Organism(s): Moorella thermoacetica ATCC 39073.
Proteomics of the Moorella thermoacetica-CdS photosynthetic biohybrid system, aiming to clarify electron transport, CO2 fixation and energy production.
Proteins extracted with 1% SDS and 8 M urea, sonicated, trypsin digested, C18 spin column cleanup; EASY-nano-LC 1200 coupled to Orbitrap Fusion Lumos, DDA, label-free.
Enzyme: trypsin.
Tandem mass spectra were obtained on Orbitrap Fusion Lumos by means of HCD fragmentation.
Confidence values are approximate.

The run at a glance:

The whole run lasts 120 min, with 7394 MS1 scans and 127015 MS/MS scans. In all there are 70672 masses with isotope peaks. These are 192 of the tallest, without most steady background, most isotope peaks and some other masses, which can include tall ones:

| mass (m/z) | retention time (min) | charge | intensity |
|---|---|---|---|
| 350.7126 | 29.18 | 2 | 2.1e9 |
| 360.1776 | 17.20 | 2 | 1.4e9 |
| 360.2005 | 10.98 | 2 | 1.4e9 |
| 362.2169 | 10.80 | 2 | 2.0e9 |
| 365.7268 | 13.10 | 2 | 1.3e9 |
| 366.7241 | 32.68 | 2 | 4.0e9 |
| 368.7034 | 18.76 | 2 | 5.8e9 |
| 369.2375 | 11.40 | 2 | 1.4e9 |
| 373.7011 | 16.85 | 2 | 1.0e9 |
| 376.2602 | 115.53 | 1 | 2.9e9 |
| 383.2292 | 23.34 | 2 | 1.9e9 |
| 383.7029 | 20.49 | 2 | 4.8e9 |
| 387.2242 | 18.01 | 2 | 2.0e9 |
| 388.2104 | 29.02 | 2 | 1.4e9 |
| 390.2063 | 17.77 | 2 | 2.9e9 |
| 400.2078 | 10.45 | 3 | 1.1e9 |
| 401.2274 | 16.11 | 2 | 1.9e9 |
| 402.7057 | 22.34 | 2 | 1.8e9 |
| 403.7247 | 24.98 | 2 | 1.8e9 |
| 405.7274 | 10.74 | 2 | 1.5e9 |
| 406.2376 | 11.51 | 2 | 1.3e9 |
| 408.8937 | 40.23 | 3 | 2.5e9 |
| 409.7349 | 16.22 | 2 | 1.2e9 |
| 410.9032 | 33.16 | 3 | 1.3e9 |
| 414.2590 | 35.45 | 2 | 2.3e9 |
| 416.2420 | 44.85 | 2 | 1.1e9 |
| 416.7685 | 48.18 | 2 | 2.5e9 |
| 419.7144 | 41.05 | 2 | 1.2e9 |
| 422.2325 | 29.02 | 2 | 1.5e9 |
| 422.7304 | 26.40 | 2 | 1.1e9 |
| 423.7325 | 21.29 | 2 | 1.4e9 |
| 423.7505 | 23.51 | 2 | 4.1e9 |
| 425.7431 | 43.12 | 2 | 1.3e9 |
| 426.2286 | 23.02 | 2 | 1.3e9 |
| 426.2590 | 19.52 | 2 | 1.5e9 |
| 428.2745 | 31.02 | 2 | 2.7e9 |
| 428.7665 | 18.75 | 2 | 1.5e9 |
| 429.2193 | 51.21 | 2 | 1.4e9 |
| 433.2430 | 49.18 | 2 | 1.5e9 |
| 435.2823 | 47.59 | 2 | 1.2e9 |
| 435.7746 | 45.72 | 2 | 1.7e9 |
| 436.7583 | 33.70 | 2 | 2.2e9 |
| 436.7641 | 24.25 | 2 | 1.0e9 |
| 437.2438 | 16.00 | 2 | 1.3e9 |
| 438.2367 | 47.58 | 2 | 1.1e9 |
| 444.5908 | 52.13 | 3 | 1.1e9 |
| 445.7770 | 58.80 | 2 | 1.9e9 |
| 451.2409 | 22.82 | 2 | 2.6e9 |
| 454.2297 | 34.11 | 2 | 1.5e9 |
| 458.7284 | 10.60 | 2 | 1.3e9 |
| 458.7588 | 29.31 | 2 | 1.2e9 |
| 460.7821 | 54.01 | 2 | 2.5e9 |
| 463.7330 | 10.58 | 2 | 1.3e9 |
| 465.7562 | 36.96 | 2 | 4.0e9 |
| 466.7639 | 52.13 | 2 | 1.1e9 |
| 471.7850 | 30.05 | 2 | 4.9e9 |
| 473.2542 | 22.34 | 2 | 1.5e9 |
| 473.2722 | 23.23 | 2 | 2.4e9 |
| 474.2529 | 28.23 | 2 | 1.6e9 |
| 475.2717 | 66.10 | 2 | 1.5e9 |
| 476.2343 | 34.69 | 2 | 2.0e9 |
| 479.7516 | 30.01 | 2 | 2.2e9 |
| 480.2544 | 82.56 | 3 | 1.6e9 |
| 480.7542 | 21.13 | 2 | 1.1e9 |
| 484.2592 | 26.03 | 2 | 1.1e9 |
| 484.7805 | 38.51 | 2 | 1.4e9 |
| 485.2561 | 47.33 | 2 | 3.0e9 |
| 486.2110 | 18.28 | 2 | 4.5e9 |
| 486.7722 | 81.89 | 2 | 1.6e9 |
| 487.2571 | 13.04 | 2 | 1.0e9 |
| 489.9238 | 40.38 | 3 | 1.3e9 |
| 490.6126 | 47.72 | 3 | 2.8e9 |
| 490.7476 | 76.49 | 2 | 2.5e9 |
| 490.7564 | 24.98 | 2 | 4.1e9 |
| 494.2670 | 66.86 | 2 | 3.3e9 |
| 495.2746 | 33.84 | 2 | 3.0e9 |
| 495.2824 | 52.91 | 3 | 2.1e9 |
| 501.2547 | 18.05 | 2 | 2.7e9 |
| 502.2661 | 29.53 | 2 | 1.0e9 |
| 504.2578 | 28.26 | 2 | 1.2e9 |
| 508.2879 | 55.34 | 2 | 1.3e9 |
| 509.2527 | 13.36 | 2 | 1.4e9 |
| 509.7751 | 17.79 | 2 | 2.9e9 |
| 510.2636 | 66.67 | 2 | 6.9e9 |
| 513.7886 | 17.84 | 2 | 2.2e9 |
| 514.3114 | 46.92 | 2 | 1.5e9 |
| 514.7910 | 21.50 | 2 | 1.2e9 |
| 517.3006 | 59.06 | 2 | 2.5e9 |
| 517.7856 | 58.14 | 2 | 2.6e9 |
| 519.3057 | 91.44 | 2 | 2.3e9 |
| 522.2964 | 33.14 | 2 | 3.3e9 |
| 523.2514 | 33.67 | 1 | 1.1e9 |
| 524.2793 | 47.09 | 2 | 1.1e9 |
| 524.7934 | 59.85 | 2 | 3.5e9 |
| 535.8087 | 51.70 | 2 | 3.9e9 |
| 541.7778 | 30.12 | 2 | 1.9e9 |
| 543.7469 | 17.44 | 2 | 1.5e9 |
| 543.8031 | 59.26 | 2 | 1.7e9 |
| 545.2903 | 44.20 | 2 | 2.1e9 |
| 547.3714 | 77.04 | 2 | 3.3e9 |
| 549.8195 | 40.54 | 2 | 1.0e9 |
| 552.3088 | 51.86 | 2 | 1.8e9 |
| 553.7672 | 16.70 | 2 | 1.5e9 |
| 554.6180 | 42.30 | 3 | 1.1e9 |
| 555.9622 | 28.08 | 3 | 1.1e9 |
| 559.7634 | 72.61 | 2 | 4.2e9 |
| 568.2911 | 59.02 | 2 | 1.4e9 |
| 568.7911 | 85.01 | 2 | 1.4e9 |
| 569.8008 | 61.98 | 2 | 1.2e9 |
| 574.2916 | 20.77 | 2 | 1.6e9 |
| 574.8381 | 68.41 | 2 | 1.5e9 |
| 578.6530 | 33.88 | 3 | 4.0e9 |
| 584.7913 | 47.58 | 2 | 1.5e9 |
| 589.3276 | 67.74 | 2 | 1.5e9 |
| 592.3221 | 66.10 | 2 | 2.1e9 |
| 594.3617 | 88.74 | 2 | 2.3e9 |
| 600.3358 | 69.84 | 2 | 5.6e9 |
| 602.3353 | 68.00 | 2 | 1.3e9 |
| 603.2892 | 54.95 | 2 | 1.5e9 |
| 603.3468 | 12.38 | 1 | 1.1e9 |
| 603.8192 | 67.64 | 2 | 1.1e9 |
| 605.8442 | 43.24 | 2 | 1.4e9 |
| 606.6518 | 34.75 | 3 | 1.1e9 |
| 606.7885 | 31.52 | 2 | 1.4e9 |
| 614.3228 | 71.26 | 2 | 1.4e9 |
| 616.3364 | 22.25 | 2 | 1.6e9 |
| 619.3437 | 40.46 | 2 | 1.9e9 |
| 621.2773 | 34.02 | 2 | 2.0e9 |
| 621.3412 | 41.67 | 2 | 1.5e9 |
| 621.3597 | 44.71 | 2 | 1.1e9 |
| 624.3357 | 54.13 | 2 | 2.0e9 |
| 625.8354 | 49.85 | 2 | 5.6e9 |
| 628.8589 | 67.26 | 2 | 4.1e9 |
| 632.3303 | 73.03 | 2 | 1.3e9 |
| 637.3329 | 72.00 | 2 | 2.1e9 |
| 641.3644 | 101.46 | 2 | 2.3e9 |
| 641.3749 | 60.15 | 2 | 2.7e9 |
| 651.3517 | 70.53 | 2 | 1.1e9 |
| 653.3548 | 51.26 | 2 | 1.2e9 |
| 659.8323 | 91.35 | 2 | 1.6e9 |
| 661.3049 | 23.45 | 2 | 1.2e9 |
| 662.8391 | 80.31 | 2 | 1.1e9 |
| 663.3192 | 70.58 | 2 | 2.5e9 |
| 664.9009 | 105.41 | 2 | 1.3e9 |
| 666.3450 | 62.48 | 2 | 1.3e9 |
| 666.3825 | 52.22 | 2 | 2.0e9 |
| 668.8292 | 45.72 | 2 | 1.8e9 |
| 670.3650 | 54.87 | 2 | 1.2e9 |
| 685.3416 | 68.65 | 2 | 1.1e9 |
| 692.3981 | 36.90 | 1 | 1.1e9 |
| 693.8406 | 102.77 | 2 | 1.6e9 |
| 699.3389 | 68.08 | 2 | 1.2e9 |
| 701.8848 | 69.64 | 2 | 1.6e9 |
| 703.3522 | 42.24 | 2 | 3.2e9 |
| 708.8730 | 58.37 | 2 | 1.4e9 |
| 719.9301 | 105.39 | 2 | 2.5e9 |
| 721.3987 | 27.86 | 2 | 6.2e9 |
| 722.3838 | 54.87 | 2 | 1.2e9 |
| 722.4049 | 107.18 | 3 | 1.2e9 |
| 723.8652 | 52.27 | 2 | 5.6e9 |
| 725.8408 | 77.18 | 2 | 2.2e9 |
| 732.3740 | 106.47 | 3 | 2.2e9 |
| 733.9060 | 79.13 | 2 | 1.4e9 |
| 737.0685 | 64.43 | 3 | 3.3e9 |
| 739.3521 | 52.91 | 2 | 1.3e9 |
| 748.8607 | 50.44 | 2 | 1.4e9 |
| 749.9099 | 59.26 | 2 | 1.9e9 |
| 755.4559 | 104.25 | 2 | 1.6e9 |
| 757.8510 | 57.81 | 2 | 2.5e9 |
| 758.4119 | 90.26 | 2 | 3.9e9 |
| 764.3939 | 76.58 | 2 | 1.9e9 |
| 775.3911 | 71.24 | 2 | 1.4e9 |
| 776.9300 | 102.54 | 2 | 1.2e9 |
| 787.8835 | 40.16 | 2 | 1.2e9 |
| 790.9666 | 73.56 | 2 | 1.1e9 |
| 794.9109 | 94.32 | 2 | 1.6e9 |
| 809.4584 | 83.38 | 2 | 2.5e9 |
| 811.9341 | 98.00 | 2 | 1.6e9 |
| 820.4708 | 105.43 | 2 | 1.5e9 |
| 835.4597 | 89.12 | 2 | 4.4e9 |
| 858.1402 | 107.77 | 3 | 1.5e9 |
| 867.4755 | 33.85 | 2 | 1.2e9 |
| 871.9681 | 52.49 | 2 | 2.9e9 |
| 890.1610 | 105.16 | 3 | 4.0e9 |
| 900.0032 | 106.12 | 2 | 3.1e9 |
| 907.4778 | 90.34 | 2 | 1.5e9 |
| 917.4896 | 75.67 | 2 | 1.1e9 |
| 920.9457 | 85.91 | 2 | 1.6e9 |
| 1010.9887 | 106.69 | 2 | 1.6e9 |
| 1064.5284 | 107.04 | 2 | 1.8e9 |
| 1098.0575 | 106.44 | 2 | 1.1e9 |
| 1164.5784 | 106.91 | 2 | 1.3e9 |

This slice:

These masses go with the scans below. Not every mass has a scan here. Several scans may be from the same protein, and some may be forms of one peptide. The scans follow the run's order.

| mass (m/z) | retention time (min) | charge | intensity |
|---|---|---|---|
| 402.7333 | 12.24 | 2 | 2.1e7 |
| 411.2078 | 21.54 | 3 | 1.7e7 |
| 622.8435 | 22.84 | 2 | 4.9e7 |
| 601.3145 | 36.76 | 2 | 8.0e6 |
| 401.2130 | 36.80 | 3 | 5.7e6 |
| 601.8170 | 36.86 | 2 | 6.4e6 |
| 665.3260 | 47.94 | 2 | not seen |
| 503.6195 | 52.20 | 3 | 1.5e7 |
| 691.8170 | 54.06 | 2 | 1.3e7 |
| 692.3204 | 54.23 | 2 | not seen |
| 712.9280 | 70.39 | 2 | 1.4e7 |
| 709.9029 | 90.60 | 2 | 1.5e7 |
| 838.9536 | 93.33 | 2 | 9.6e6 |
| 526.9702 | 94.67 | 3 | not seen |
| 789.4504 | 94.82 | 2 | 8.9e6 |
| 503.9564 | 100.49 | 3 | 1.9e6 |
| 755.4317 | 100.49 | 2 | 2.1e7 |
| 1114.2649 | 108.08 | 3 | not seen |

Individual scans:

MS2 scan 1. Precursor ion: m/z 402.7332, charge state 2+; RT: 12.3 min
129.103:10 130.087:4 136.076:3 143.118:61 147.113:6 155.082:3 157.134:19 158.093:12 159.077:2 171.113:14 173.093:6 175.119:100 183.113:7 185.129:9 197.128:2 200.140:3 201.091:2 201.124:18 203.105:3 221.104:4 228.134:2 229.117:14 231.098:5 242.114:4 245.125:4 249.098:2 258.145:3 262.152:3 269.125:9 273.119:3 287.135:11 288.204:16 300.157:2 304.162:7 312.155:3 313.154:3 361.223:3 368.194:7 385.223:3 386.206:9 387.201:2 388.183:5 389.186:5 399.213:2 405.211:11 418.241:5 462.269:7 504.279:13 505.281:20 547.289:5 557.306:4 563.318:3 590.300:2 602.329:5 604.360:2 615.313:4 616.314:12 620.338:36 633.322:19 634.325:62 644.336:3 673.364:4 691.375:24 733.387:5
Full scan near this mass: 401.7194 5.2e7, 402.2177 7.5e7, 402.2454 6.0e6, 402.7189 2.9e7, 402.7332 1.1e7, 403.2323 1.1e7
Plausible peptides:
1. LAGTTVSR - 99%
From: DNA ligase (ligA, Q2RGY0)
Assignments:
129.103 10 n/a
130.087 4 n/a
136.076 3 n/a
143.118 61 n/a
147.113 6 n/a
155.082 3 n/a
157.134 19 a(2)
158.093 12 y(1)-NH3
159.077 2 n/a
171.113 14 n/a
173.093 6 n/a
175.119 100 y(1)
183.113 7 n/a
185.129 9 b(2)
197.128 2 n/a
200.140 3 n/a
201.091 2 n/a
201.124 18 n/a
203.105 3 n/a
221.104 4 n/a
228.134 2 n/a
229.117 14 n/a
231.098 5 n/a
242.114 4 n/a
245.125 4 y(2)-NH3
249.098 2 n/a
258.145 3 n/a
262.152 3 y(2)
269.125 9 n/a
273.119 3 n/a
287.135 11 n/a
288.204 16 n/a
300.157 2 n/a
304.162 7 n/a
312.155 3 n/a
313.154 3 n/a
361.223 3 y(3)
368.194 7 n/a
385.223 3 n/a
386.206 9 n/a
387.201 2 n/a
388.183 5 n/a
389.186 5 n/a
399.213 2 n/a
405.211 11 n/a
418.241 5 n/a
462.269 7 y(4)
504.279 13 n/a
505.281 20 n/a
547.289 5 n/a
557.306 4 n/a
563.318 3 y(5)
590.300 2 n/a
602.329 5 y(6)-H2O
604.360 2 n/a
615.313 4 n/a
616.314 12 n/a
620.338 36 y(6)
633.322 19 n/a
634.325 62 n/a
644.336 3 n/a
673.364 4 y(7)-H2O
691.375 24 y(7)
733.387 5 n/a

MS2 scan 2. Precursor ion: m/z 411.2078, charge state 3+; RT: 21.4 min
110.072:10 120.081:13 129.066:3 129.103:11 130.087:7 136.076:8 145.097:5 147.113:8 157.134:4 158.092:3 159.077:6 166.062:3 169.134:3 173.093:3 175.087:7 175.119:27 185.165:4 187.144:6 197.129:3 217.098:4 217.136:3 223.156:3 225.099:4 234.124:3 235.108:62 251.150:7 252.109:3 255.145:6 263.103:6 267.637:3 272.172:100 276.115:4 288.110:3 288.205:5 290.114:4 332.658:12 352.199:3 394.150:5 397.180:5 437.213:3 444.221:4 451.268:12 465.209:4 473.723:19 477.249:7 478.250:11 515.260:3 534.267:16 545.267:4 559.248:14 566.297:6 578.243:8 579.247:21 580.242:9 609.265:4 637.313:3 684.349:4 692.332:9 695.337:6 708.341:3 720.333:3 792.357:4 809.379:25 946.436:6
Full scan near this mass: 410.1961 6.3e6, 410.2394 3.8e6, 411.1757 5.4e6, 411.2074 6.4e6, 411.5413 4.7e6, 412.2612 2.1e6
Plausible peptides:
1. ATLHNEDYIR - 99%
From: DNA ligase (ligA, Q2RGY0)
Assignments:
110.072 10 imm. H
120.081 13 n/a
129.066 3 n/a
129.103 11 n/a
130.087 7 n/a
136.076 8 imm. Y
145.097 5 a(2)
147.113 8 n/a
157.134 4 n/a
158.092 3 y(1)-NH3
159.077 6 n/a
166.062 3 n/a
169.134 3 n/a
173.093 3 b(2)
175.087 7 n/a
175.119 27 y(1)
185.165 4 n/a
187.144 6 n/a
197.129 3 n/a
217.098 4 n/a
217.136 3 n/a
223.156 3 n/a
225.099 4 n/a
234.124 3 n/a
235.108 62 n/a
251.150 7 n/a
252.109 3 n/a
255.145 6 n/a
263.103 6 n/a
267.637 3 n/a
272.172 100 n/a
276.115 4 n/a
288.110 3 n/a
288.205 5 y(2)
290.114 4 n/a
332.658 12 n/a
352.199 3 TLH internal
394.150 5 n/a
397.180 5 n/a
437.213 3 n/a
444.221 4 n/a
451.268 12 y(3)
465.209 4 y(7)-NH3++
473.723 19 y(7)++
477.249 7 n/a
478.250 11 n/a
515.260 3 n/a
534.267 16 n/a
545.267 4 n/a
559.248 14 n/a
566.297 6 y(4)
578.243 8 n/a
579.247 21 n/a
580.242 9 n/a
609.265 4 n/a
637.313 3 n/a
684.349 4 n/a
692.332 9 n/a
695.337 6 y(5)
708.341 3 n/a
720.333 3 n/a
792.357 4 y(6)-NH3
809.379 25 y(6)
946.436 6 y(7)

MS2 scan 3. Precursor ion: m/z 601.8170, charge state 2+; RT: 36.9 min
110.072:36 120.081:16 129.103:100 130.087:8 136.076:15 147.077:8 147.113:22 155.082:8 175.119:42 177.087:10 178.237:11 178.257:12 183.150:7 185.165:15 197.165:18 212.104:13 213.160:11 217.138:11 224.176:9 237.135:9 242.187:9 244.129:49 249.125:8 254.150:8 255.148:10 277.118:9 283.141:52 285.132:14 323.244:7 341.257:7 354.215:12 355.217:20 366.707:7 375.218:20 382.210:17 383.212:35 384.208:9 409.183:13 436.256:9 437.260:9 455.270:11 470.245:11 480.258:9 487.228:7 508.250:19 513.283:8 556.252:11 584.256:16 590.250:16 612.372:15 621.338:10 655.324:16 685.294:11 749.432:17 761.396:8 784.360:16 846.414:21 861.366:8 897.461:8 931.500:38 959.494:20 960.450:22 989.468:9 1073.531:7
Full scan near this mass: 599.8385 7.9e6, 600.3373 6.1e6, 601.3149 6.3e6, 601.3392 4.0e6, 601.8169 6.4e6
Plausible peptides: unknown

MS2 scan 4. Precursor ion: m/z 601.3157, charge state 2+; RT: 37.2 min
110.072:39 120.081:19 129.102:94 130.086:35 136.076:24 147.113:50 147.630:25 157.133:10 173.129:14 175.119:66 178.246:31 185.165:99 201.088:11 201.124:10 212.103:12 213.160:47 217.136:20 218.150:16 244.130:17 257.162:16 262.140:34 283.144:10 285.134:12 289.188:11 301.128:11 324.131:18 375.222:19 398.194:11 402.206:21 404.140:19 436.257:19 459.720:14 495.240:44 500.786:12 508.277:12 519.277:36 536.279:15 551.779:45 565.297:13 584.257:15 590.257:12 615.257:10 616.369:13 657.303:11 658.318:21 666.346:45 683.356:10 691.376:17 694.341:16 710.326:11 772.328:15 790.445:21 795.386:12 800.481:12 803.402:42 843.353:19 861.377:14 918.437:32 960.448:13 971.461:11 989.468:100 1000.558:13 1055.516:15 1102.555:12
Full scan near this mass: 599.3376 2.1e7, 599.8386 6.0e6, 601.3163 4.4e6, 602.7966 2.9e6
Plausible peptides:
1. VLADHFGSLDK - 99%
From: DNA ligase (ligA, Q2RGY0)
Assignments:
110.072 39 imm. H
120.081 19 imm. F
129.102 94 y(1)-H2O
130.086 35 y(1)-NH3
136.076 24 n/a
147.113 50 y(1)
147.630 25 n/a
157.133 10 n/a
173.129 14 SL-CO internal
175.119 66 n/a
178.246 31 n/a
185.165 99 a(2)
201.088 11 n/a
201.124 10 SL internal
212.103 12 n/a
213.160 47 b(2)
217.136 20 n/a
218.150 16 n/a
244.130 17 y(2)-H2O
257.162 16 n/a
262.140 34 y(2)
283.144 10 n/a
285.134 12 HF internal
289.188 11 n/a
301.128 11 n/a
324.131 18 ADH internal
375.222 19 y(3)
398.194 11 n/a
402.206 21 y(7)++
404.140 19 n/a
436.257 19 n/a
459.720 14 y(8)++
495.240 44 y(9)++
500.786 12 n/a
508.277 12 n/a
519.277 36 y(5)
536.279 15 b(5)
551.779 45 y(10)++
565.297 13 n/a
584.257 15 n/a
590.257 12 n/a
615.257 10 n/a
616.369 13 n/a
657.303 11 n/a
658.318 21 n/a
666.346 45 y(6)
683.356 10 b(6)
691.376 17 n/a
694.341 16 n/a
710.326 11 n/a
772.328 15 n/a
790.445 21 n/a
795.386 12 n/a
800.481 12 n/a
803.402 42 y(7)
843.353 19 n/a
861.377 14 n/a
918.437 32 y(8)
960.448 13 n/a
971.461 11 y(9)-H2O
989.468 100 y(9)
1000.558 13 n/a
1055.516 15 b(10)
1102.555 12 y(10)

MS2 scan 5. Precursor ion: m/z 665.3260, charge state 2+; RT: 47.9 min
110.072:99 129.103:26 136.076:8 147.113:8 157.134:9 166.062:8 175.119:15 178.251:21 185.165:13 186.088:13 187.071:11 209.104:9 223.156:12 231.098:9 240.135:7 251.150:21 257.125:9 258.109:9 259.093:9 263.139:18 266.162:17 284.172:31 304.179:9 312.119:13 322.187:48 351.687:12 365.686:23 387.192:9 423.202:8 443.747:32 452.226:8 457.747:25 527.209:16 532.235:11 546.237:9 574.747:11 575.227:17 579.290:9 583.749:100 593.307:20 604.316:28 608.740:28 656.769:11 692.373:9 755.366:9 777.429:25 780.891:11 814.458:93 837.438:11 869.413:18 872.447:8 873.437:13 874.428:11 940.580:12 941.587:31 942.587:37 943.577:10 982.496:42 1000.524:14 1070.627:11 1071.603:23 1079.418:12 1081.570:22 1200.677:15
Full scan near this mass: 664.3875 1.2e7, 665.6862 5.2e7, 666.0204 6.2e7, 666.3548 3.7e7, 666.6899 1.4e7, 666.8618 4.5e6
Plausible peptides:
1. EEAGEPLFANPR - 90%
From: DNA ligase (ligA, Q2RGY0)
Assignments:
110.072 99 n/a
129.103 26 n/a
136.076 8 n/a
147.113 8 n/a
157.134 9 n/a
166.062 8 n/a
175.119 15 y(1)
178.251 21 n/a
185.165 13 n/a
186.088 13 n/a
187.071 11 n/a
209.104 9 n/a
223.156 12 n/a
231.098 9 a(2)
240.135 7 n/a
251.150 21 n/a
257.125 9 n/a
258.109 9 n/a
259.093 9 b(2)
263.139 18 n/a
266.162 17 n/a
284.172 31 n/a
304.179 9 n/a
312.119 13 b(3)-H2O
322.187 48 n/a
351.687 12 n/a
365.686 23 n/a
387.192 9 n/a
423.202 8 n/a
443.747 32 n/a
452.226 8 n/a
457.747 25 n/a
527.209 16 n/a
532.235 11 n/a
546.237 9 n/a
574.747 11 n/a
575.227 17 n/a
579.290 9 n/a
583.749 100 n/a
593.307 20 n/a
604.316 28 y(5)
608.740 28 n/a
656.769 11 n/a
692.373 9 n/a
755.366 9 n/a
777.429 25 n/a
780.891 11 n/a
814.458 93 y(7)
837.438 11 n/a
869.413 18 n/a
872.447 8 n/a
873.437 13 n/a
874.428 11 n/a
940.580 12 n/a
941.587 31 n/a
942.587 37 n/a
943.577 10 n/a
982.496 42 n/a
1000.524 14 y(9)
1070.627 11 n/a
1071.603 23 n/a
1079.418 12 n/a
1081.570 22 n/a
1200.677 15 n/a

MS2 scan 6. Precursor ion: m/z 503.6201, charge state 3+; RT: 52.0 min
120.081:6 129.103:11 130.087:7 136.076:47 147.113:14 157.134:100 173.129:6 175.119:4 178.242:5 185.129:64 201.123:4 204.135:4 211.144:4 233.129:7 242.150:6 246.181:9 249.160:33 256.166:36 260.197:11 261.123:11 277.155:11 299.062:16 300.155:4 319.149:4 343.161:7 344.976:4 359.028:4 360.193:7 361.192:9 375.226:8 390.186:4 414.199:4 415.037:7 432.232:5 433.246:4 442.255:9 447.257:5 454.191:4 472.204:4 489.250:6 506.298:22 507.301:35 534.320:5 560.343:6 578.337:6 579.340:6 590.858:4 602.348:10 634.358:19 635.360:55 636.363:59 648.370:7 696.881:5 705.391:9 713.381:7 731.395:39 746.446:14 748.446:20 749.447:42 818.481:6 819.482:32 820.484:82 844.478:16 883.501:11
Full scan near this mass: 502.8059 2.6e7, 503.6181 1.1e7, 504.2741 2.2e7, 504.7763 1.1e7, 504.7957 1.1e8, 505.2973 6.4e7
Plausible peptides:
1. VNDLALHSVLGATAK - 90%
From: DNA ligase (ligA, Q2RGY0)
Assignments:
120.081 6 n/a
129.103 11 y(1)-H2O
130.087 7 y(1)-NH3
136.076 47 n/a
147.113 14 y(1)
157.134 100 n/a
173.129 6 n/a
175.119 4 n/a
178.242 5 n/a
185.129 64 n/a
201.123 4 y(2)-NH3
204.135 4 n/a
211.144 4 n/a
233.129 7 n/a
242.150 6 n/a
246.181 9 n/a
249.160 33 n/a
256.166 36 n/a
260.197 11 n/a
261.123 11 n/a
277.155 11 n/a
299.062 16 n/a
300.155 4 n/a
319.149 4 n/a
343.161 7 n/a
344.976 4 n/a
359.028 4 n/a
360.193 7 n/a
361.192 9 n/a
375.226 8 n/a
390.186 4 n/a
414.199 4 n/a
415.037 7 n/a
432.232 5 n/a
433.246 4 y(9)-H2O++
442.255 9 y(9)++
447.257 5 y(5)
454.191 4 n/a
472.204 4 n/a
489.250 6 n/a
506.298 22 n/a
507.301 35 n/a
534.320 5 y(11)++
560.343 6 y(6)
578.337 6 n/a
579.340 6 n/a
590.858 4 y(12)++
602.348 10 n/a
634.358 19 n/a
635.360 55 n/a
636.363 59 n/a
648.370 7 y(13)++
696.881 5 y(14)-NH3++
705.391 9 y(14)++
713.381 7 n/a
731.395 39 n/a
746.446 14 y(8)
748.446 20 n/a
749.447 42 n/a
818.481 6 n/a
819.482 32 n/a
820.484 82 n/a
844.478 16 n/a
883.501 11 y(9)
Apparently also in the isolation window: YLENIDLK [z=2] - y(2) 260.197, b(2) 277.155, y(3) 375.226, y(5) 602.348, y(6) 731.395, y(7) 844.478

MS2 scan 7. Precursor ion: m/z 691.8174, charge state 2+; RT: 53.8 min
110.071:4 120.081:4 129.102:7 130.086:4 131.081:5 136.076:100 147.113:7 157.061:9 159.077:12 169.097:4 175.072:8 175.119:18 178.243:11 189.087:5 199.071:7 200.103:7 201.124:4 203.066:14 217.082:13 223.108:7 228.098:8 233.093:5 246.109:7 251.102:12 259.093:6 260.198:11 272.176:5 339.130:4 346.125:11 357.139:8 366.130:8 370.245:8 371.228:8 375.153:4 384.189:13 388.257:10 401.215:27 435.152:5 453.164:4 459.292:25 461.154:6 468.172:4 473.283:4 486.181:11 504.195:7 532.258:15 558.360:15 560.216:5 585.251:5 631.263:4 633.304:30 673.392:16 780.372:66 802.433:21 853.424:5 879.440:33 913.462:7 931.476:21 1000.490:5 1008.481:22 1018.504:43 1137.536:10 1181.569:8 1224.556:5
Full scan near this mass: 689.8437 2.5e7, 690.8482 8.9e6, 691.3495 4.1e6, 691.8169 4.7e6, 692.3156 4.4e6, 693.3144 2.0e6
Plausible peptides:
1. TGSEEVFTMPER - 99%
From: DNA ligase (ligA, Q2RGY0)
Assignments:
110.071 4 n/a
120.081 4 imm. F
129.102 7 n/a
130.086 4 n/a
131.081 5 a(2)
136.076 100 n/a
147.113 7 n/a
157.061 9 n/a
159.077 12 b(2)
169.097 4 n/a
175.072 8 n/a
175.119 18 y(1)
178.243 11 n/a
189.087 5 n/a
199.071 7 n/a
200.103 7 n/a
201.124 4 n/a
203.066 14 n/a
217.082 13 n/a
223.108 7 n/a
228.098 8 b(3)-H2O
233.093 5 n/a
246.109 7 b(3)
251.102 12 n/a
259.093 6 n/a
260.198 11 n/a
272.176 5 n/a
339.130 4 n/a
346.125 11 SEE internal
357.139 8 b(4)-H2O
366.130 8 n/a
370.245 8 n/a
371.228 8 n/a
375.153 4 b(4)
384.189 13 y(3)-NH3
388.257 10 n/a
401.215 27 y(3)
435.152 5 n/a
453.164 4 n/a
459.292 25 n/a
461.154 6 n/a
468.172 4 n/a
473.283 4 n/a
486.181 11 b(5)-H2O
504.195 7 b(5)
532.258 15 y(4)
558.360 15 n/a
560.216 5 n/a
585.251 5 b(6)-H2O
631.263 4 n/a
633.304 30 y(5)
673.392 16 n/a
780.372 66 y(6)
802.433 21 n/a
853.424 5 n/a
879.440 33 y(7)
913.462 7 n/a
931.476 21 n/a
1000.490 5 n/a
1008.481 22 y(8)
1018.504 43 n/a
1137.536 10 y(9)
1181.569 8 n/a
1224.556 5 y(10)

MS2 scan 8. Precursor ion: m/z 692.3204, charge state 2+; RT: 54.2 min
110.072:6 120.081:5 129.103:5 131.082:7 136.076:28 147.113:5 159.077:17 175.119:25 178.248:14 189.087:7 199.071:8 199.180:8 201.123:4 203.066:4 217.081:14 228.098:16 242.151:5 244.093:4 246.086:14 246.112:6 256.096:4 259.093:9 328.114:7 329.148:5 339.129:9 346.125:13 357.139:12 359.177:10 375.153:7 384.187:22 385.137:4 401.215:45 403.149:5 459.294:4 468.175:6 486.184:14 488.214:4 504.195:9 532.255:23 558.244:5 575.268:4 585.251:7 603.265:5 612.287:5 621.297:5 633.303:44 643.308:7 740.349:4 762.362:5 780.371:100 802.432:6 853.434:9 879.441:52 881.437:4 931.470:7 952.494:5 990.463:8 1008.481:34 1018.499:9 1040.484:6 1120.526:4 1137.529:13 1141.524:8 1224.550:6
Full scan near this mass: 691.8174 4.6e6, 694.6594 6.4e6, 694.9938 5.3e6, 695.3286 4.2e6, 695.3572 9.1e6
Plausible peptides:
1. TGSEEVFTMPER via the M+1 peak - 99%
From: DNA ligase (ligA, Q2RGY0)
Assignments:
110.072 6 n/a
120.081 5 imm. F
129.103 5 n/a
131.082 7 a(2)
136.076 28 n/a
147.113 5 n/a
159.077 17 b(2)
175.119 25 y(1)
178.248 14 n/a
189.087 7 SE-CO internal
199.071 8 SE-H2O internal
199.180 8 n/a
201.123 4 n/a
203.066 4 n/a
217.081 14 SE internal
228.098 16 b(3)-H2O
242.151 5 n/a
244.093 4 n/a
246.086 14 n/a
246.112 6 b(3)
256.096 4 n/a
259.093 9 EE internal
328.114 7 SEE-H2O internal
329.148 5 n/a
339.129 9 n/a
346.125 13 SEE internal
357.139 12 b(4)-H2O
359.177 10 n/a
375.153 7 b(4)
384.187 22 y(3)-NH3
385.137 4 n/a
401.215 45 y(3)
403.149 5 GSEE internal
459.294 4 n/a
468.175 6 n/a
486.184 14 b(5)-H2O
488.214 4 n/a
504.195 9 b(5)
532.255 23 y(4)
558.244 5 n/a
575.268 4 a(6)
585.251 7 b(6)-H2O
603.265 5 b(6)
612.287 5 n/a
621.297 5 n/a
633.303 44 y(5)
643.308 7 n/a
740.349 4 n/a
762.362 5 y(6)-H2O
780.371 100 y(6)
802.432 6 n/a
853.434 9 n/a
879.441 52 y(7)
881.437 4 n/a
931.470 7 n/a
952.494 5 n/a
990.463 8 y(8)-H2O
1008.481 34 y(8)
1018.499 9 n/a
1040.484 6 n/a
1120.526 4 n/a
1137.529 13 y(9)
1141.524 8 n/a
1224.550 6 y(10)

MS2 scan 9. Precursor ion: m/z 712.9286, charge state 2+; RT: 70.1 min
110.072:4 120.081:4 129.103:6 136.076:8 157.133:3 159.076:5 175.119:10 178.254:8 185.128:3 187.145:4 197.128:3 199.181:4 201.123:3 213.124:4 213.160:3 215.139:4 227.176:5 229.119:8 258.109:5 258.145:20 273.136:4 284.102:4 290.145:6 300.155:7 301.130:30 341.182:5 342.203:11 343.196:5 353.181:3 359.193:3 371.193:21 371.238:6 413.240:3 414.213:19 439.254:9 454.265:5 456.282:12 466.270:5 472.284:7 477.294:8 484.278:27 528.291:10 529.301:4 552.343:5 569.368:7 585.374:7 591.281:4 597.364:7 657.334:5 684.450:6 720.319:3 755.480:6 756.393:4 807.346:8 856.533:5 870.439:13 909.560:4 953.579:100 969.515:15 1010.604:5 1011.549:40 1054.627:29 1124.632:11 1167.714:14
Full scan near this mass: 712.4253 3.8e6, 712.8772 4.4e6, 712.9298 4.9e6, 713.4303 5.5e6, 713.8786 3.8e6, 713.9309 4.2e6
Plausible peptides:
1. TGVLTPTAVLTPVR - 99%
From: DNA ligase (ligA, Q2RGY0)
Assignments:
110.072 4 n/a
120.081 4 n/a
129.103 6 n/a
136.076 8 n/a
157.133 3 n/a
159.076 5 b(2)
175.119 10 y(1)
178.254 8 n/a
185.128 3 n/a
187.145 4 n/a
197.128 3 n/a
199.181 4 n/a
201.123 3 n/a
213.124 4 n/a
213.160 3 n/a
215.139 4 n/a
227.176 5 n/a
229.119 8 n/a
258.109 5 n/a
258.145 20 b(3)
273.136 4 n/a
284.102 4 n/a
290.145 6 n/a
300.155 7 TPT internal
301.130 30 n/a
341.182 5 n/a
342.203 11 n/a
343.196 5 n/a
353.181 3 n/a
359.193 3 n/a
371.193 21 TPTA internal
371.238 6 y(3)
413.240 3 LTPT internal
414.213 19 n/a
439.254 9 n/a
454.265 5 b(5)-H2O
456.282 12 n/a
466.270 5 n/a
472.284 7 b(5)
477.294 8 y(9)++
484.278 27 n/a
528.291 10 n/a
529.301 4 n/a
552.343 5 n/a
569.368 7 n/a
585.374 7 y(5)
591.281 4 n/a
597.364 7 n/a
657.334 5 n/a
684.450 6 y(6)
720.319 3 n/a
755.480 6 y(7)
756.393 4 n/a
807.346 8 n/a
856.533 5 y(8)
870.439 13 n/a
909.560 4 n/a
953.579 100 b(10)
969.515 15 n/a
1010.604 5 n/a
1011.549 40 n/a
1054.627 29 b(11)
1124.632 11 n/a
1167.714 14 y(11)

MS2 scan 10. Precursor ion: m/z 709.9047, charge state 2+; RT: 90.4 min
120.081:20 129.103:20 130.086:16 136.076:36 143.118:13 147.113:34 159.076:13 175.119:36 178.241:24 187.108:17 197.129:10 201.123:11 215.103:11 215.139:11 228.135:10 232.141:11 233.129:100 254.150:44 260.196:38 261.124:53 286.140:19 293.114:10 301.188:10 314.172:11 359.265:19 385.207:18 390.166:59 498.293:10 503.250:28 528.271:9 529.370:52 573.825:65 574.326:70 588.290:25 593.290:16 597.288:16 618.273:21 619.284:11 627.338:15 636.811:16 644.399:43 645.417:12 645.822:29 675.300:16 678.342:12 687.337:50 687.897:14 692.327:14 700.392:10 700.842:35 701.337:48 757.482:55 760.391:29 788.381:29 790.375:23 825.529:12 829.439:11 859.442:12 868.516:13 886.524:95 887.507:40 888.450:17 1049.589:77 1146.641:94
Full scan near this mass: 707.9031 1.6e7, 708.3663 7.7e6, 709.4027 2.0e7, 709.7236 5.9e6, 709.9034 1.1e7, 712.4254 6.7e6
Plausible peptides:
1. ASLPYEIDGLVIK via the M+1 peak - 99%
From: DNA ligase (ligA, Q2RGY0)
Assignments:
120.081 20 n/a
129.103 20 y(1)-H2O
130.086 16 y(1)-NH3
136.076 36 imm. Y
143.118 13 n/a
147.113 34 y(1)
159.076 13 b(2)
175.119 36 n/a
178.241 24 n/a
187.108 17 n/a
197.129 10 n/a
201.123 11 n/a
215.103 11 n/a
215.139 11 n/a
228.135 10 n/a
232.141 11 n/a
233.129 100 n/a
254.150 44 b(3)-H2O
260.196 38 y(2)
261.124 53 n/a
286.140 19 IDG internal
293.114 10 n/a
301.188 10 n/a
314.172 11 n/a
359.265 19 y(3)
385.207 18 DGLV internal
390.166 59 PYE internal
498.293 10 n/a
503.250 28 LPYE internal
528.271 9 n/a
529.370 52 y(5)
573.825 65 y(10)++
574.326 70 y(10)++ iso1
588.290 25 n/a
593.290 16 n/a
597.288 16 n/a
618.273 21 PYEID internal
619.284 11 n/a
627.338 15 n/a
636.811 16 n/a
644.399 43 y(6)
645.417 12 n/a
645.822 29 n/a
675.300 16 PYEIDG internal
678.342 12 n/a
687.337 50 n/a
687.897 14 n/a
692.327 14 n/a
700.392 10 p-H2O++
700.842 35 n/a
701.337 48 n/a
757.482 55 y(7)
760.391 29 n/a
788.381 29 n/a
790.375 23 n/a
825.529 12 n/a
829.439 11 n/a
859.442 12 n/a
868.516 13 y(8)-H2O
886.524 95 y(8)
887.507 40 n/a
888.450 17 n/a
1049.589 77 y(9)
1146.641 94 y(10)

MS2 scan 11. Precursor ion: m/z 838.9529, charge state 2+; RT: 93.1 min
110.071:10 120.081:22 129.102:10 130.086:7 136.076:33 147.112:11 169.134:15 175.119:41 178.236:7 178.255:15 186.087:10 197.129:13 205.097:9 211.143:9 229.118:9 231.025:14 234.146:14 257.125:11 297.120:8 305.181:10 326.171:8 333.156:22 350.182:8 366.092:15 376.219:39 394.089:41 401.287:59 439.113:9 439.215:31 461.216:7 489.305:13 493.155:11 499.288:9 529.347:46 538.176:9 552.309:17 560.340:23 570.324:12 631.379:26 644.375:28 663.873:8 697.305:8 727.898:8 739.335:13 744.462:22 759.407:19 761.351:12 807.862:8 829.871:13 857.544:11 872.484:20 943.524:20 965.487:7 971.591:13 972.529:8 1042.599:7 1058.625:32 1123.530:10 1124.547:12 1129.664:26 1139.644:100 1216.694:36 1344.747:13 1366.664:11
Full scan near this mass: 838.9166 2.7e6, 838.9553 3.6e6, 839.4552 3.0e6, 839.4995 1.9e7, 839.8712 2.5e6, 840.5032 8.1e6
Plausible peptides:
1. FGQQSASNLLAAIAASK - 99%
From: DNA ligase (ligA, Q2RGY0)
Assignments:
110.071 10 n/a
120.081 22 imm. F
129.102 10 y(1)-H2O
130.086 7 y(1)-NH3
136.076 33 n/a
147.112 11 y(1)
169.134 15 n/a
175.119 41 n/a
178.236 7 n/a
178.255 15 n/a
186.087 10 n/a
197.129 13 n/a
205.097 9 b(2)
211.143 9 n/a
229.118 9 n/a
231.025 14 n/a
234.146 14 y(2)
257.125 11 n/a
297.120 8 n/a
305.181 10 y(3)
326.171 8 n/a
333.156 22 b(3)
350.182 8 n/a
366.092 15 n/a
376.219 39 y(4)
394.089 41 n/a
401.287 59 n/a
439.113 9 n/a
439.215 31 n/a
461.216 7 b(4)
489.305 13 y(5)
493.155 11 n/a
499.288 9 n/a
529.347 46 n/a
538.176 9 n/a
552.309 17 n/a
560.340 23 y(6)
570.324 12 n/a
631.379 26 y(7)
644.375 28 n/a
663.873 8 y(14)-H2O++
697.305 8 n/a
727.898 8 y(15)-H2O++
739.335 13 n/a
744.462 22 y(8)
759.407 19 n/a
761.351 12 n/a
807.862 8 n/a
829.871 13 n/a
857.544 11 y(9)
872.484 20 n/a
943.524 20 n/a
965.487 7 n/a
971.591 13 y(10)
972.529 8 n/a
1042.599 7 n/a
1058.625 32 y(11)
1123.530 10 n/a
1124.547 12 n/a
1129.664 26 y(12)
1139.644 100 n/a
1216.694 36 y(13)
1344.747 13 y(14)
1366.664 11 n/a

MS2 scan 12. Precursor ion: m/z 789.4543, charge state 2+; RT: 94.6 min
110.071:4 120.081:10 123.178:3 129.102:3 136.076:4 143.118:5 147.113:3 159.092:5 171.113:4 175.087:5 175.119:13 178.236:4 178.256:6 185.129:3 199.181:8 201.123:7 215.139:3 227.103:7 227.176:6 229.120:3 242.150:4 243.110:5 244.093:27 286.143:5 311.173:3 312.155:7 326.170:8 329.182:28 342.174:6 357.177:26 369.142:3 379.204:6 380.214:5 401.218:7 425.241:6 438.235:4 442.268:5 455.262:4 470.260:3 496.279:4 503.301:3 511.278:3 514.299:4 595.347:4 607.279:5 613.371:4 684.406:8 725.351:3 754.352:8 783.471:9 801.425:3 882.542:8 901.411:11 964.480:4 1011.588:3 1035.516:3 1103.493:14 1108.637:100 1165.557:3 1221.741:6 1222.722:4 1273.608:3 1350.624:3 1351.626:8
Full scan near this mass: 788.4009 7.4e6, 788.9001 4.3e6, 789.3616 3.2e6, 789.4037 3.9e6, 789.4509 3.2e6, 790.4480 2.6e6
Plausible peptides:
1. AGDIIPEVVAVIPER - 45%
2. AGDIIPEVVAVLPER - 45%
Leucine and isoleucine cannot be told apart here.
From: DNA ligase (ligA, Q2RGY0)
Assignments (top candidate):
110.071 4 n/a
120.081 10 n/a
123.178 3 n/a
129.102 3 n/a
136.076 4 n/a
143.118 5 VA-CO internal
147.113 3 n/a
159.092 5 n/a
171.113 4 VA internal
175.087 5 n/a
175.119 13 y(1)
178.236 4 n/a
178.256 6 n/a
185.129 3 n/a
199.181 8 II-CO internal
201.123 7 DI-CO internal
215.139 3 n/a
227.103 7 PE internal
227.176 6 II internal
229.120 3 DI internal
242.150 4 n/a
243.110 5 n/a
244.093 27 b(3)
286.143 5 GDI internal
311.173 3 n/a
312.155 7 n/a
326.170 8 PEV internal
329.182 28 a(4)
342.174 6 n/a
357.177 26 b(4)
369.142 3 n/a
379.204 6 n/a
380.214 5 n/a
401.218 7 y(3)
425.241 6 PEVV internal
438.235 4 n/a
442.268 5 a(5)
455.262 4 n/a
470.260 3 b(5)
496.279 4 PEVVA internal
503.301 3 n/a
511.278 3 n/a
514.299 4 y(4)
595.347 4 PEVVAV internal
607.279 5 n/a
613.371 4 y(5)
684.406 8 y(6)
725.351 3 n/a
754.352 8 n/a
783.471 9 y(7)
801.425 3 n/a
882.542 8 y(8)
901.411 11 n/a
964.480 4 n/a
1011.588 3 y(9)
1035.516 3 n/a
1103.493 14 n/a
1108.637 100 y(10)
1165.557 3 n/a
1221.741 6 n/a
1222.722 4 n/a
1273.608 3 n/a
1350.624 3 n/a
1351.626 8 n/a

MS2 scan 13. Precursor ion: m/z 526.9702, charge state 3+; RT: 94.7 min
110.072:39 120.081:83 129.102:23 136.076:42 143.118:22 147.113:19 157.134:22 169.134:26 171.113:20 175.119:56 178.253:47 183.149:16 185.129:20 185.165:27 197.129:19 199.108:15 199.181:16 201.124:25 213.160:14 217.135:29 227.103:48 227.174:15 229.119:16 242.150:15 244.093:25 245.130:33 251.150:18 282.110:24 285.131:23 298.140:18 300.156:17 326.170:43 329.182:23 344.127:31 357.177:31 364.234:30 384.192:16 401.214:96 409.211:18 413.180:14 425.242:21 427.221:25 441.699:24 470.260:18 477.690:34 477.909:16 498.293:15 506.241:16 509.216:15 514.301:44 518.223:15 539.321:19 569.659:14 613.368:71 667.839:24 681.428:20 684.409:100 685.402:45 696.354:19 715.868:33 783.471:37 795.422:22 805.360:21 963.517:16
Plausible peptides:
1. AGDIIPEVVAVIPER via the M+1 peak - 70%
2. AGDIIPEVVAVLPER via the M+1 peak - 25%
Leucine and isoleucine cannot be told apart here.
From: DNA ligase (ligA, Q2RGY0)
Assignments (top candidate):
110.072 39 n/a
120.081 83 n/a
129.102 23 n/a
136.076 42 n/a
143.118 22 n/a
147.113 19 n/a
157.134 22 n/a
169.134 26 n/a
171.113 20 n/a
175.119 56 y(1)
178.253 47 n/a
183.149 16 n/a
185.129 20 n/a
185.165 27 n/a
197.129 19 n/a
199.108 15 n/a
199.181 16 n/a
201.124 25 n/a
213.160 14 n/a
217.135 29 n/a
227.103 48 n/a
227.174 15 n/a
229.119 16 n/a
242.150 15 n/a
244.093 25 b(3)
245.130 33 n/a
251.150 18 n/a
282.110 24 n/a
285.131 23 n/a
298.140 18 n/a
300.156 17 n/a
326.170 43 PEV internal
329.182 23 a(4)
344.127 31 n/a
357.177 31 b(4)
364.234 30 n/a
384.192 16 y(3)-NH3
401.214 96 y(3)
409.211 18 n/a
413.180 14 n/a
425.242 21 PEVV internal
427.221 25 n/a
441.699 24 n/a
470.260 18 b(5)
477.690 34 n/a
477.909 16 n/a
498.293 15 n/a
506.241 16 n/a
509.216 15 n/a
514.301 44 y(4)
518.223 15 n/a
539.321 19 n/a
569.659 14 n/a
613.368 71 y(5)
667.839 24 n/a
681.428 20 n/a
684.409 100 y(6)
685.402 45 n/a
696.354 19 b(7)
715.868 33 n/a
783.471 37 y(7)
795.422 22 b(8)
805.360 21 n/a
963.517 16 n/a

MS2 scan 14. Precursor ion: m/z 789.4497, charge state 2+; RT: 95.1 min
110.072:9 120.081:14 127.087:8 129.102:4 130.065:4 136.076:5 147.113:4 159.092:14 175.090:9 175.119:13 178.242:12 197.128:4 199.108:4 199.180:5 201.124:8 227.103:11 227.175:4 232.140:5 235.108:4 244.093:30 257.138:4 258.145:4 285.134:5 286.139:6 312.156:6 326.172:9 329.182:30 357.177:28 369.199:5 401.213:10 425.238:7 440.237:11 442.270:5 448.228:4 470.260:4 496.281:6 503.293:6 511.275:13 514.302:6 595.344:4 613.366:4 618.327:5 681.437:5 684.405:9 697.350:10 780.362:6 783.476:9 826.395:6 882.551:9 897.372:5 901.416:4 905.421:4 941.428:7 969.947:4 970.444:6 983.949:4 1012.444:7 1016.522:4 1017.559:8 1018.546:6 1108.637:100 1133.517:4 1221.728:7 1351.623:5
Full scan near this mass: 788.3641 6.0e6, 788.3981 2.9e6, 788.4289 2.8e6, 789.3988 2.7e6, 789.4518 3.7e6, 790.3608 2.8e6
Plausible peptides:
1. AGDIIPEVVAVIPER - 50%
2. AGDIIPEVVAVLPER - 50%
Leucine and isoleucine cannot be told apart here.
From: DNA ligase (ligA, Q2RGY0)
Assignments (top candidate):
110.072 9 n/a
120.081 14 n/a
127.087 8 n/a
129.102 4 n/a
130.065 4 n/a
136.076 5 n/a
147.113 4 n/a
159.092 14 n/a
175.090 9 n/a
175.119 13 y(1)
178.242 12 n/a
197.128 4 n/a
199.108 4 PE-CO internal
199.180 5 II-CO internal
201.124 8 n/a
227.103 11 PE internal
227.175 4 II internal
232.140 5 n/a
235.108 4 n/a
244.093 30 b(3)
257.138 4 n/a
258.145 4 n/a
285.134 5 n/a
286.139 6 GDI internal
312.156 6 n/a
326.172 9 PEV internal
329.182 30 a(4)
357.177 28 b(4)
369.199 5 n/a
401.213 10 y(3)
425.238 7 PEVV internal
440.237 11 n/a
442.270 5 a(5)
448.228 4 n/a
470.260 4 b(5)
496.281 6 y(4)-H2O
503.293 6 n/a
511.275 13 n/a
514.302 6 y(4)
595.344 4 PEVVAV internal
613.366 4 y(5)
618.327 5 n/a
681.437 5 n/a
684.405 9 y(6)
697.350 10 n/a
780.362 6 n/a
783.476 9 y(7)
826.395 6 n/a
882.551 9 y(8)
897.372 5 n/a
901.416 4 n/a
905.421 4 n/a
941.428 7 n/a
969.947 4 n/a
970.444 6 n/a
983.949 4 n/a
1012.444 7 n/a
1016.522 4 n/a
1017.559 8 n/a
1018.546 6 n/a
1108.637 100 y(10)
1133.517 4 n/a
1221.728 7 y(11)
1351.623 5 n/a

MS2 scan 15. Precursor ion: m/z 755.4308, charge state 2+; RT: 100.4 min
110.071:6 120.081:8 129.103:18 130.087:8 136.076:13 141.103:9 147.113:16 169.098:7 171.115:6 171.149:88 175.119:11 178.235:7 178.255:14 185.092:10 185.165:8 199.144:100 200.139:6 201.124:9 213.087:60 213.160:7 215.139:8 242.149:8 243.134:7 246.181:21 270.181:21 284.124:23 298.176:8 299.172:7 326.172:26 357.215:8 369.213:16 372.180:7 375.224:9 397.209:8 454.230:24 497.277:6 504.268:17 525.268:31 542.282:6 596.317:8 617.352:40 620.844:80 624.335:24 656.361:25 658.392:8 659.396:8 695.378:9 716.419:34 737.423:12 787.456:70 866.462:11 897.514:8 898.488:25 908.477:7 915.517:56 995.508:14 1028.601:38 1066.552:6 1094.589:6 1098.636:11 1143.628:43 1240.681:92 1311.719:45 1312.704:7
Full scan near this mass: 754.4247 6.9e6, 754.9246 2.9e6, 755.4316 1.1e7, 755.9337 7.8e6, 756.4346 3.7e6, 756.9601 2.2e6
Plausible peptides:
1. VVAPDIQAVLEEVK - 99%
From: DNA ligase (ligA, Q2RGY0)
Assignments:
110.071 6 n/a
120.081 8 n/a
129.103 18 y(1)-H2O
130.087 8 y(1)-NH3
136.076 13 n/a
141.103 9 AP-CO internal
147.113 16 y(1)
169.098 7 AP internal
171.115 6 VA internal
171.149 88 a(2)
175.119 11 n/a
178.235 7 n/a
178.255 14 n/a
185.092 10 PD-CO internal
185.165 8 VL-CO internal
199.144 100 b(2)
200.139 6 n/a
201.124 9 n/a
213.087 60 PD internal
213.160 7 VL internal
215.139 8 LE-CO internal
242.149 8 IQ internal
243.134 7 LE internal
246.181 21 y(2)
270.181 21 b(3)
284.124 23 APD internal
298.176 8 n/a
299.172 7 QAV internal
326.172 26 PDI internal
357.215 8 y(3)-H2O
369.213 16 n/a
372.180 7 LEE internal
375.224 9 y(3)
397.209 8 APDI internal
454.230 24 PDIQ internal
497.277 6 n/a
504.268 17 y(4)
525.268 31 PDIQA internal
542.282 6 n/a
596.317 8 n/a
617.352 40 y(5)
620.844 80 y(11)++
624.335 24 PDIQAV internal
656.361 25 y(12)++
658.392 8 n/a
659.396 8 n/a
695.378 9 n/a
716.419 34 y(6)
737.423 12 n/a
787.456 70 y(7)
866.462 11 n/a
897.514 8 y(8)-H2O
898.488 25 y(8)-NH3
908.477 7 n/a
915.517 56 y(8)
995.508 14 n/a
1028.601 38 y(9)
1066.552 6 n/a
1094.589 6 n/a
1098.636 11 n/a
1143.628 43 y(10)
1240.681 92 y(11)
1311.719 45 y(12)
1312.704 7 n/a

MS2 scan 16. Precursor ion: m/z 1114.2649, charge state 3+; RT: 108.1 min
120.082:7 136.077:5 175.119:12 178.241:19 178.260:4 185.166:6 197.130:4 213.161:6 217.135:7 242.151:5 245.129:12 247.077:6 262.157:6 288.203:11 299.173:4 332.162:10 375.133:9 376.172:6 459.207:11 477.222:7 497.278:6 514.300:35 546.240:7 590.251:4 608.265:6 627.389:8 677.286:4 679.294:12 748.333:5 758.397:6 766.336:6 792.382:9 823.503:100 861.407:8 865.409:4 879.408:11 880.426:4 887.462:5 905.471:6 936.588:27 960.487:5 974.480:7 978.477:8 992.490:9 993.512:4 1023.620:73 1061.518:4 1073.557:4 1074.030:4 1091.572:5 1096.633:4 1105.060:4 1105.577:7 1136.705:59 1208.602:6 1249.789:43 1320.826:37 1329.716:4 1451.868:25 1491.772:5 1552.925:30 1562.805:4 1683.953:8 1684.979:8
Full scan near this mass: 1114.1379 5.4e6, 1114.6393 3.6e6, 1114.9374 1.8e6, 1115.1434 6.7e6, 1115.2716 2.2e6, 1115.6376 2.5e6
Plausible peptides:
1. GAMDIQGLGPAIVAQLLEAGLIHDAADLYYLK via the M+1 peak - 55%
From: DNA ligase (ligA, Q2RGY0), if the peptide is right
Assignments:
120.082 7 n/a
136.077 5 imm. Y
175.119 12 n/a
178.241 19 n/a
178.260 4 n/a
185.166 6 n/a
197.130 4 n/a
213.161 6 n/a
217.135 7 n/a
242.151 5 n/a
245.129 12 n/a
247.077 6 n/a
262.157 6 n/a
288.203 11 n/a
299.173 4 n/a
332.162 10 n/a
375.133 9 b(4)
376.172 6 n/a
459.207 11 n/a
477.222 7 n/a
497.278 6 n/a
514.300 35 n/a
546.240 7 n/a
590.251 4 n/a
608.265 6 n/a
627.389 8 n/a
677.286 4 n/a
679.294 12 n/a
748.333 5 n/a
758.397 6 n/a
766.336 6 n/a
792.382 9 n/a
823.503 100 n/a
861.407 8 n/a
865.409 4 n/a
879.408 11 n/a
880.426 4 n/a
887.462 5 n/a
905.471 6 n/a
936.588 27 n/a
960.487 5 n/a
974.480 7 n/a
978.477 8 n/a
992.490 9 n/a
993.512 4 n/a
1023.620 73 n/a
1061.518 4 n/a
1073.557 4 n/a
1074.030 4 n/a
1091.572 5 n/a
1096.633 4 n/a
1105.060 4 n/a
1105.577 7 n/a
1136.705 59 n/a
1208.602 6 y(10)
1249.789 43 n/a
1320.826 37 n/a
1329.716 4 n/a
1451.868 25 n/a
1491.772 5 y(13)
1552.925 30 n/a
1562.805 4 y(14)
1683.953 8 n/a
1684.979 8 n/a

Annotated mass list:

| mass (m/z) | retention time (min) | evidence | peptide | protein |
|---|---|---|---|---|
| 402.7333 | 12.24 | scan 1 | LAGTTVSR | ligA |
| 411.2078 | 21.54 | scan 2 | ATLHNEDYIR | ligA |
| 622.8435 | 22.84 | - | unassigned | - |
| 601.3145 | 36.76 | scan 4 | VLADHFGSLDK | ligA |
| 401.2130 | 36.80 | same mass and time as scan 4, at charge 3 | VLADHFGSLDK | ligA |
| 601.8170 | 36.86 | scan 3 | unassigned | - |
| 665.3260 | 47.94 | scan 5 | EEAGEPLFANPR | ligA |
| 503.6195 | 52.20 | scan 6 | VNDLALHSVLGATAK | ligA |
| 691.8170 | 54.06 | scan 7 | TGSEEVFTMPER | ligA |
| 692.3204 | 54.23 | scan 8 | TGSEEVFTMPER via the M+1 peak | ligA |
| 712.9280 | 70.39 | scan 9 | TGVLTPTAVLTPVR | ligA |
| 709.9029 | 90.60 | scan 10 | ASLPYEIDGLVIK via the M+1 peak | ligA |
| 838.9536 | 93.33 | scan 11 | FGQQSASNLLAAIAASK | ligA |
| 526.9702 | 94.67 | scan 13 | AGDIIPEVVAVIPER via the M+1 peak (I or L uncertain) | ligA |
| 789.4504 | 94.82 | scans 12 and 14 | AGDIIPEVVAVIPER (I or L uncertain) | ligA |
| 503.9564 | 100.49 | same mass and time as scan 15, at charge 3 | VVAPDIQAVLEEVK | ligA |
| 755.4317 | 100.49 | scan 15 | VVAPDIQAVLEEVK | ligA |
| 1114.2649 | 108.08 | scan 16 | GAMDIQGLGPAIVAQLLEAGLIHDAADLYYLK via the M+1 peak (uncertain) | ligA, if the peptide is right |

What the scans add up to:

- Scans 1, 2, 4, 5, 6, 7, 8, 9, 10, 11, 12, 13, 14 and 15: 11 peptides of DNA ligase (ligA, Q2RGY0). These scans cover residues 187-198, 255-268, 276-303, 332-363, 378-392, 394-405, 486-502 and 525-535 of its 666 residues. Scan 16 may belong here too.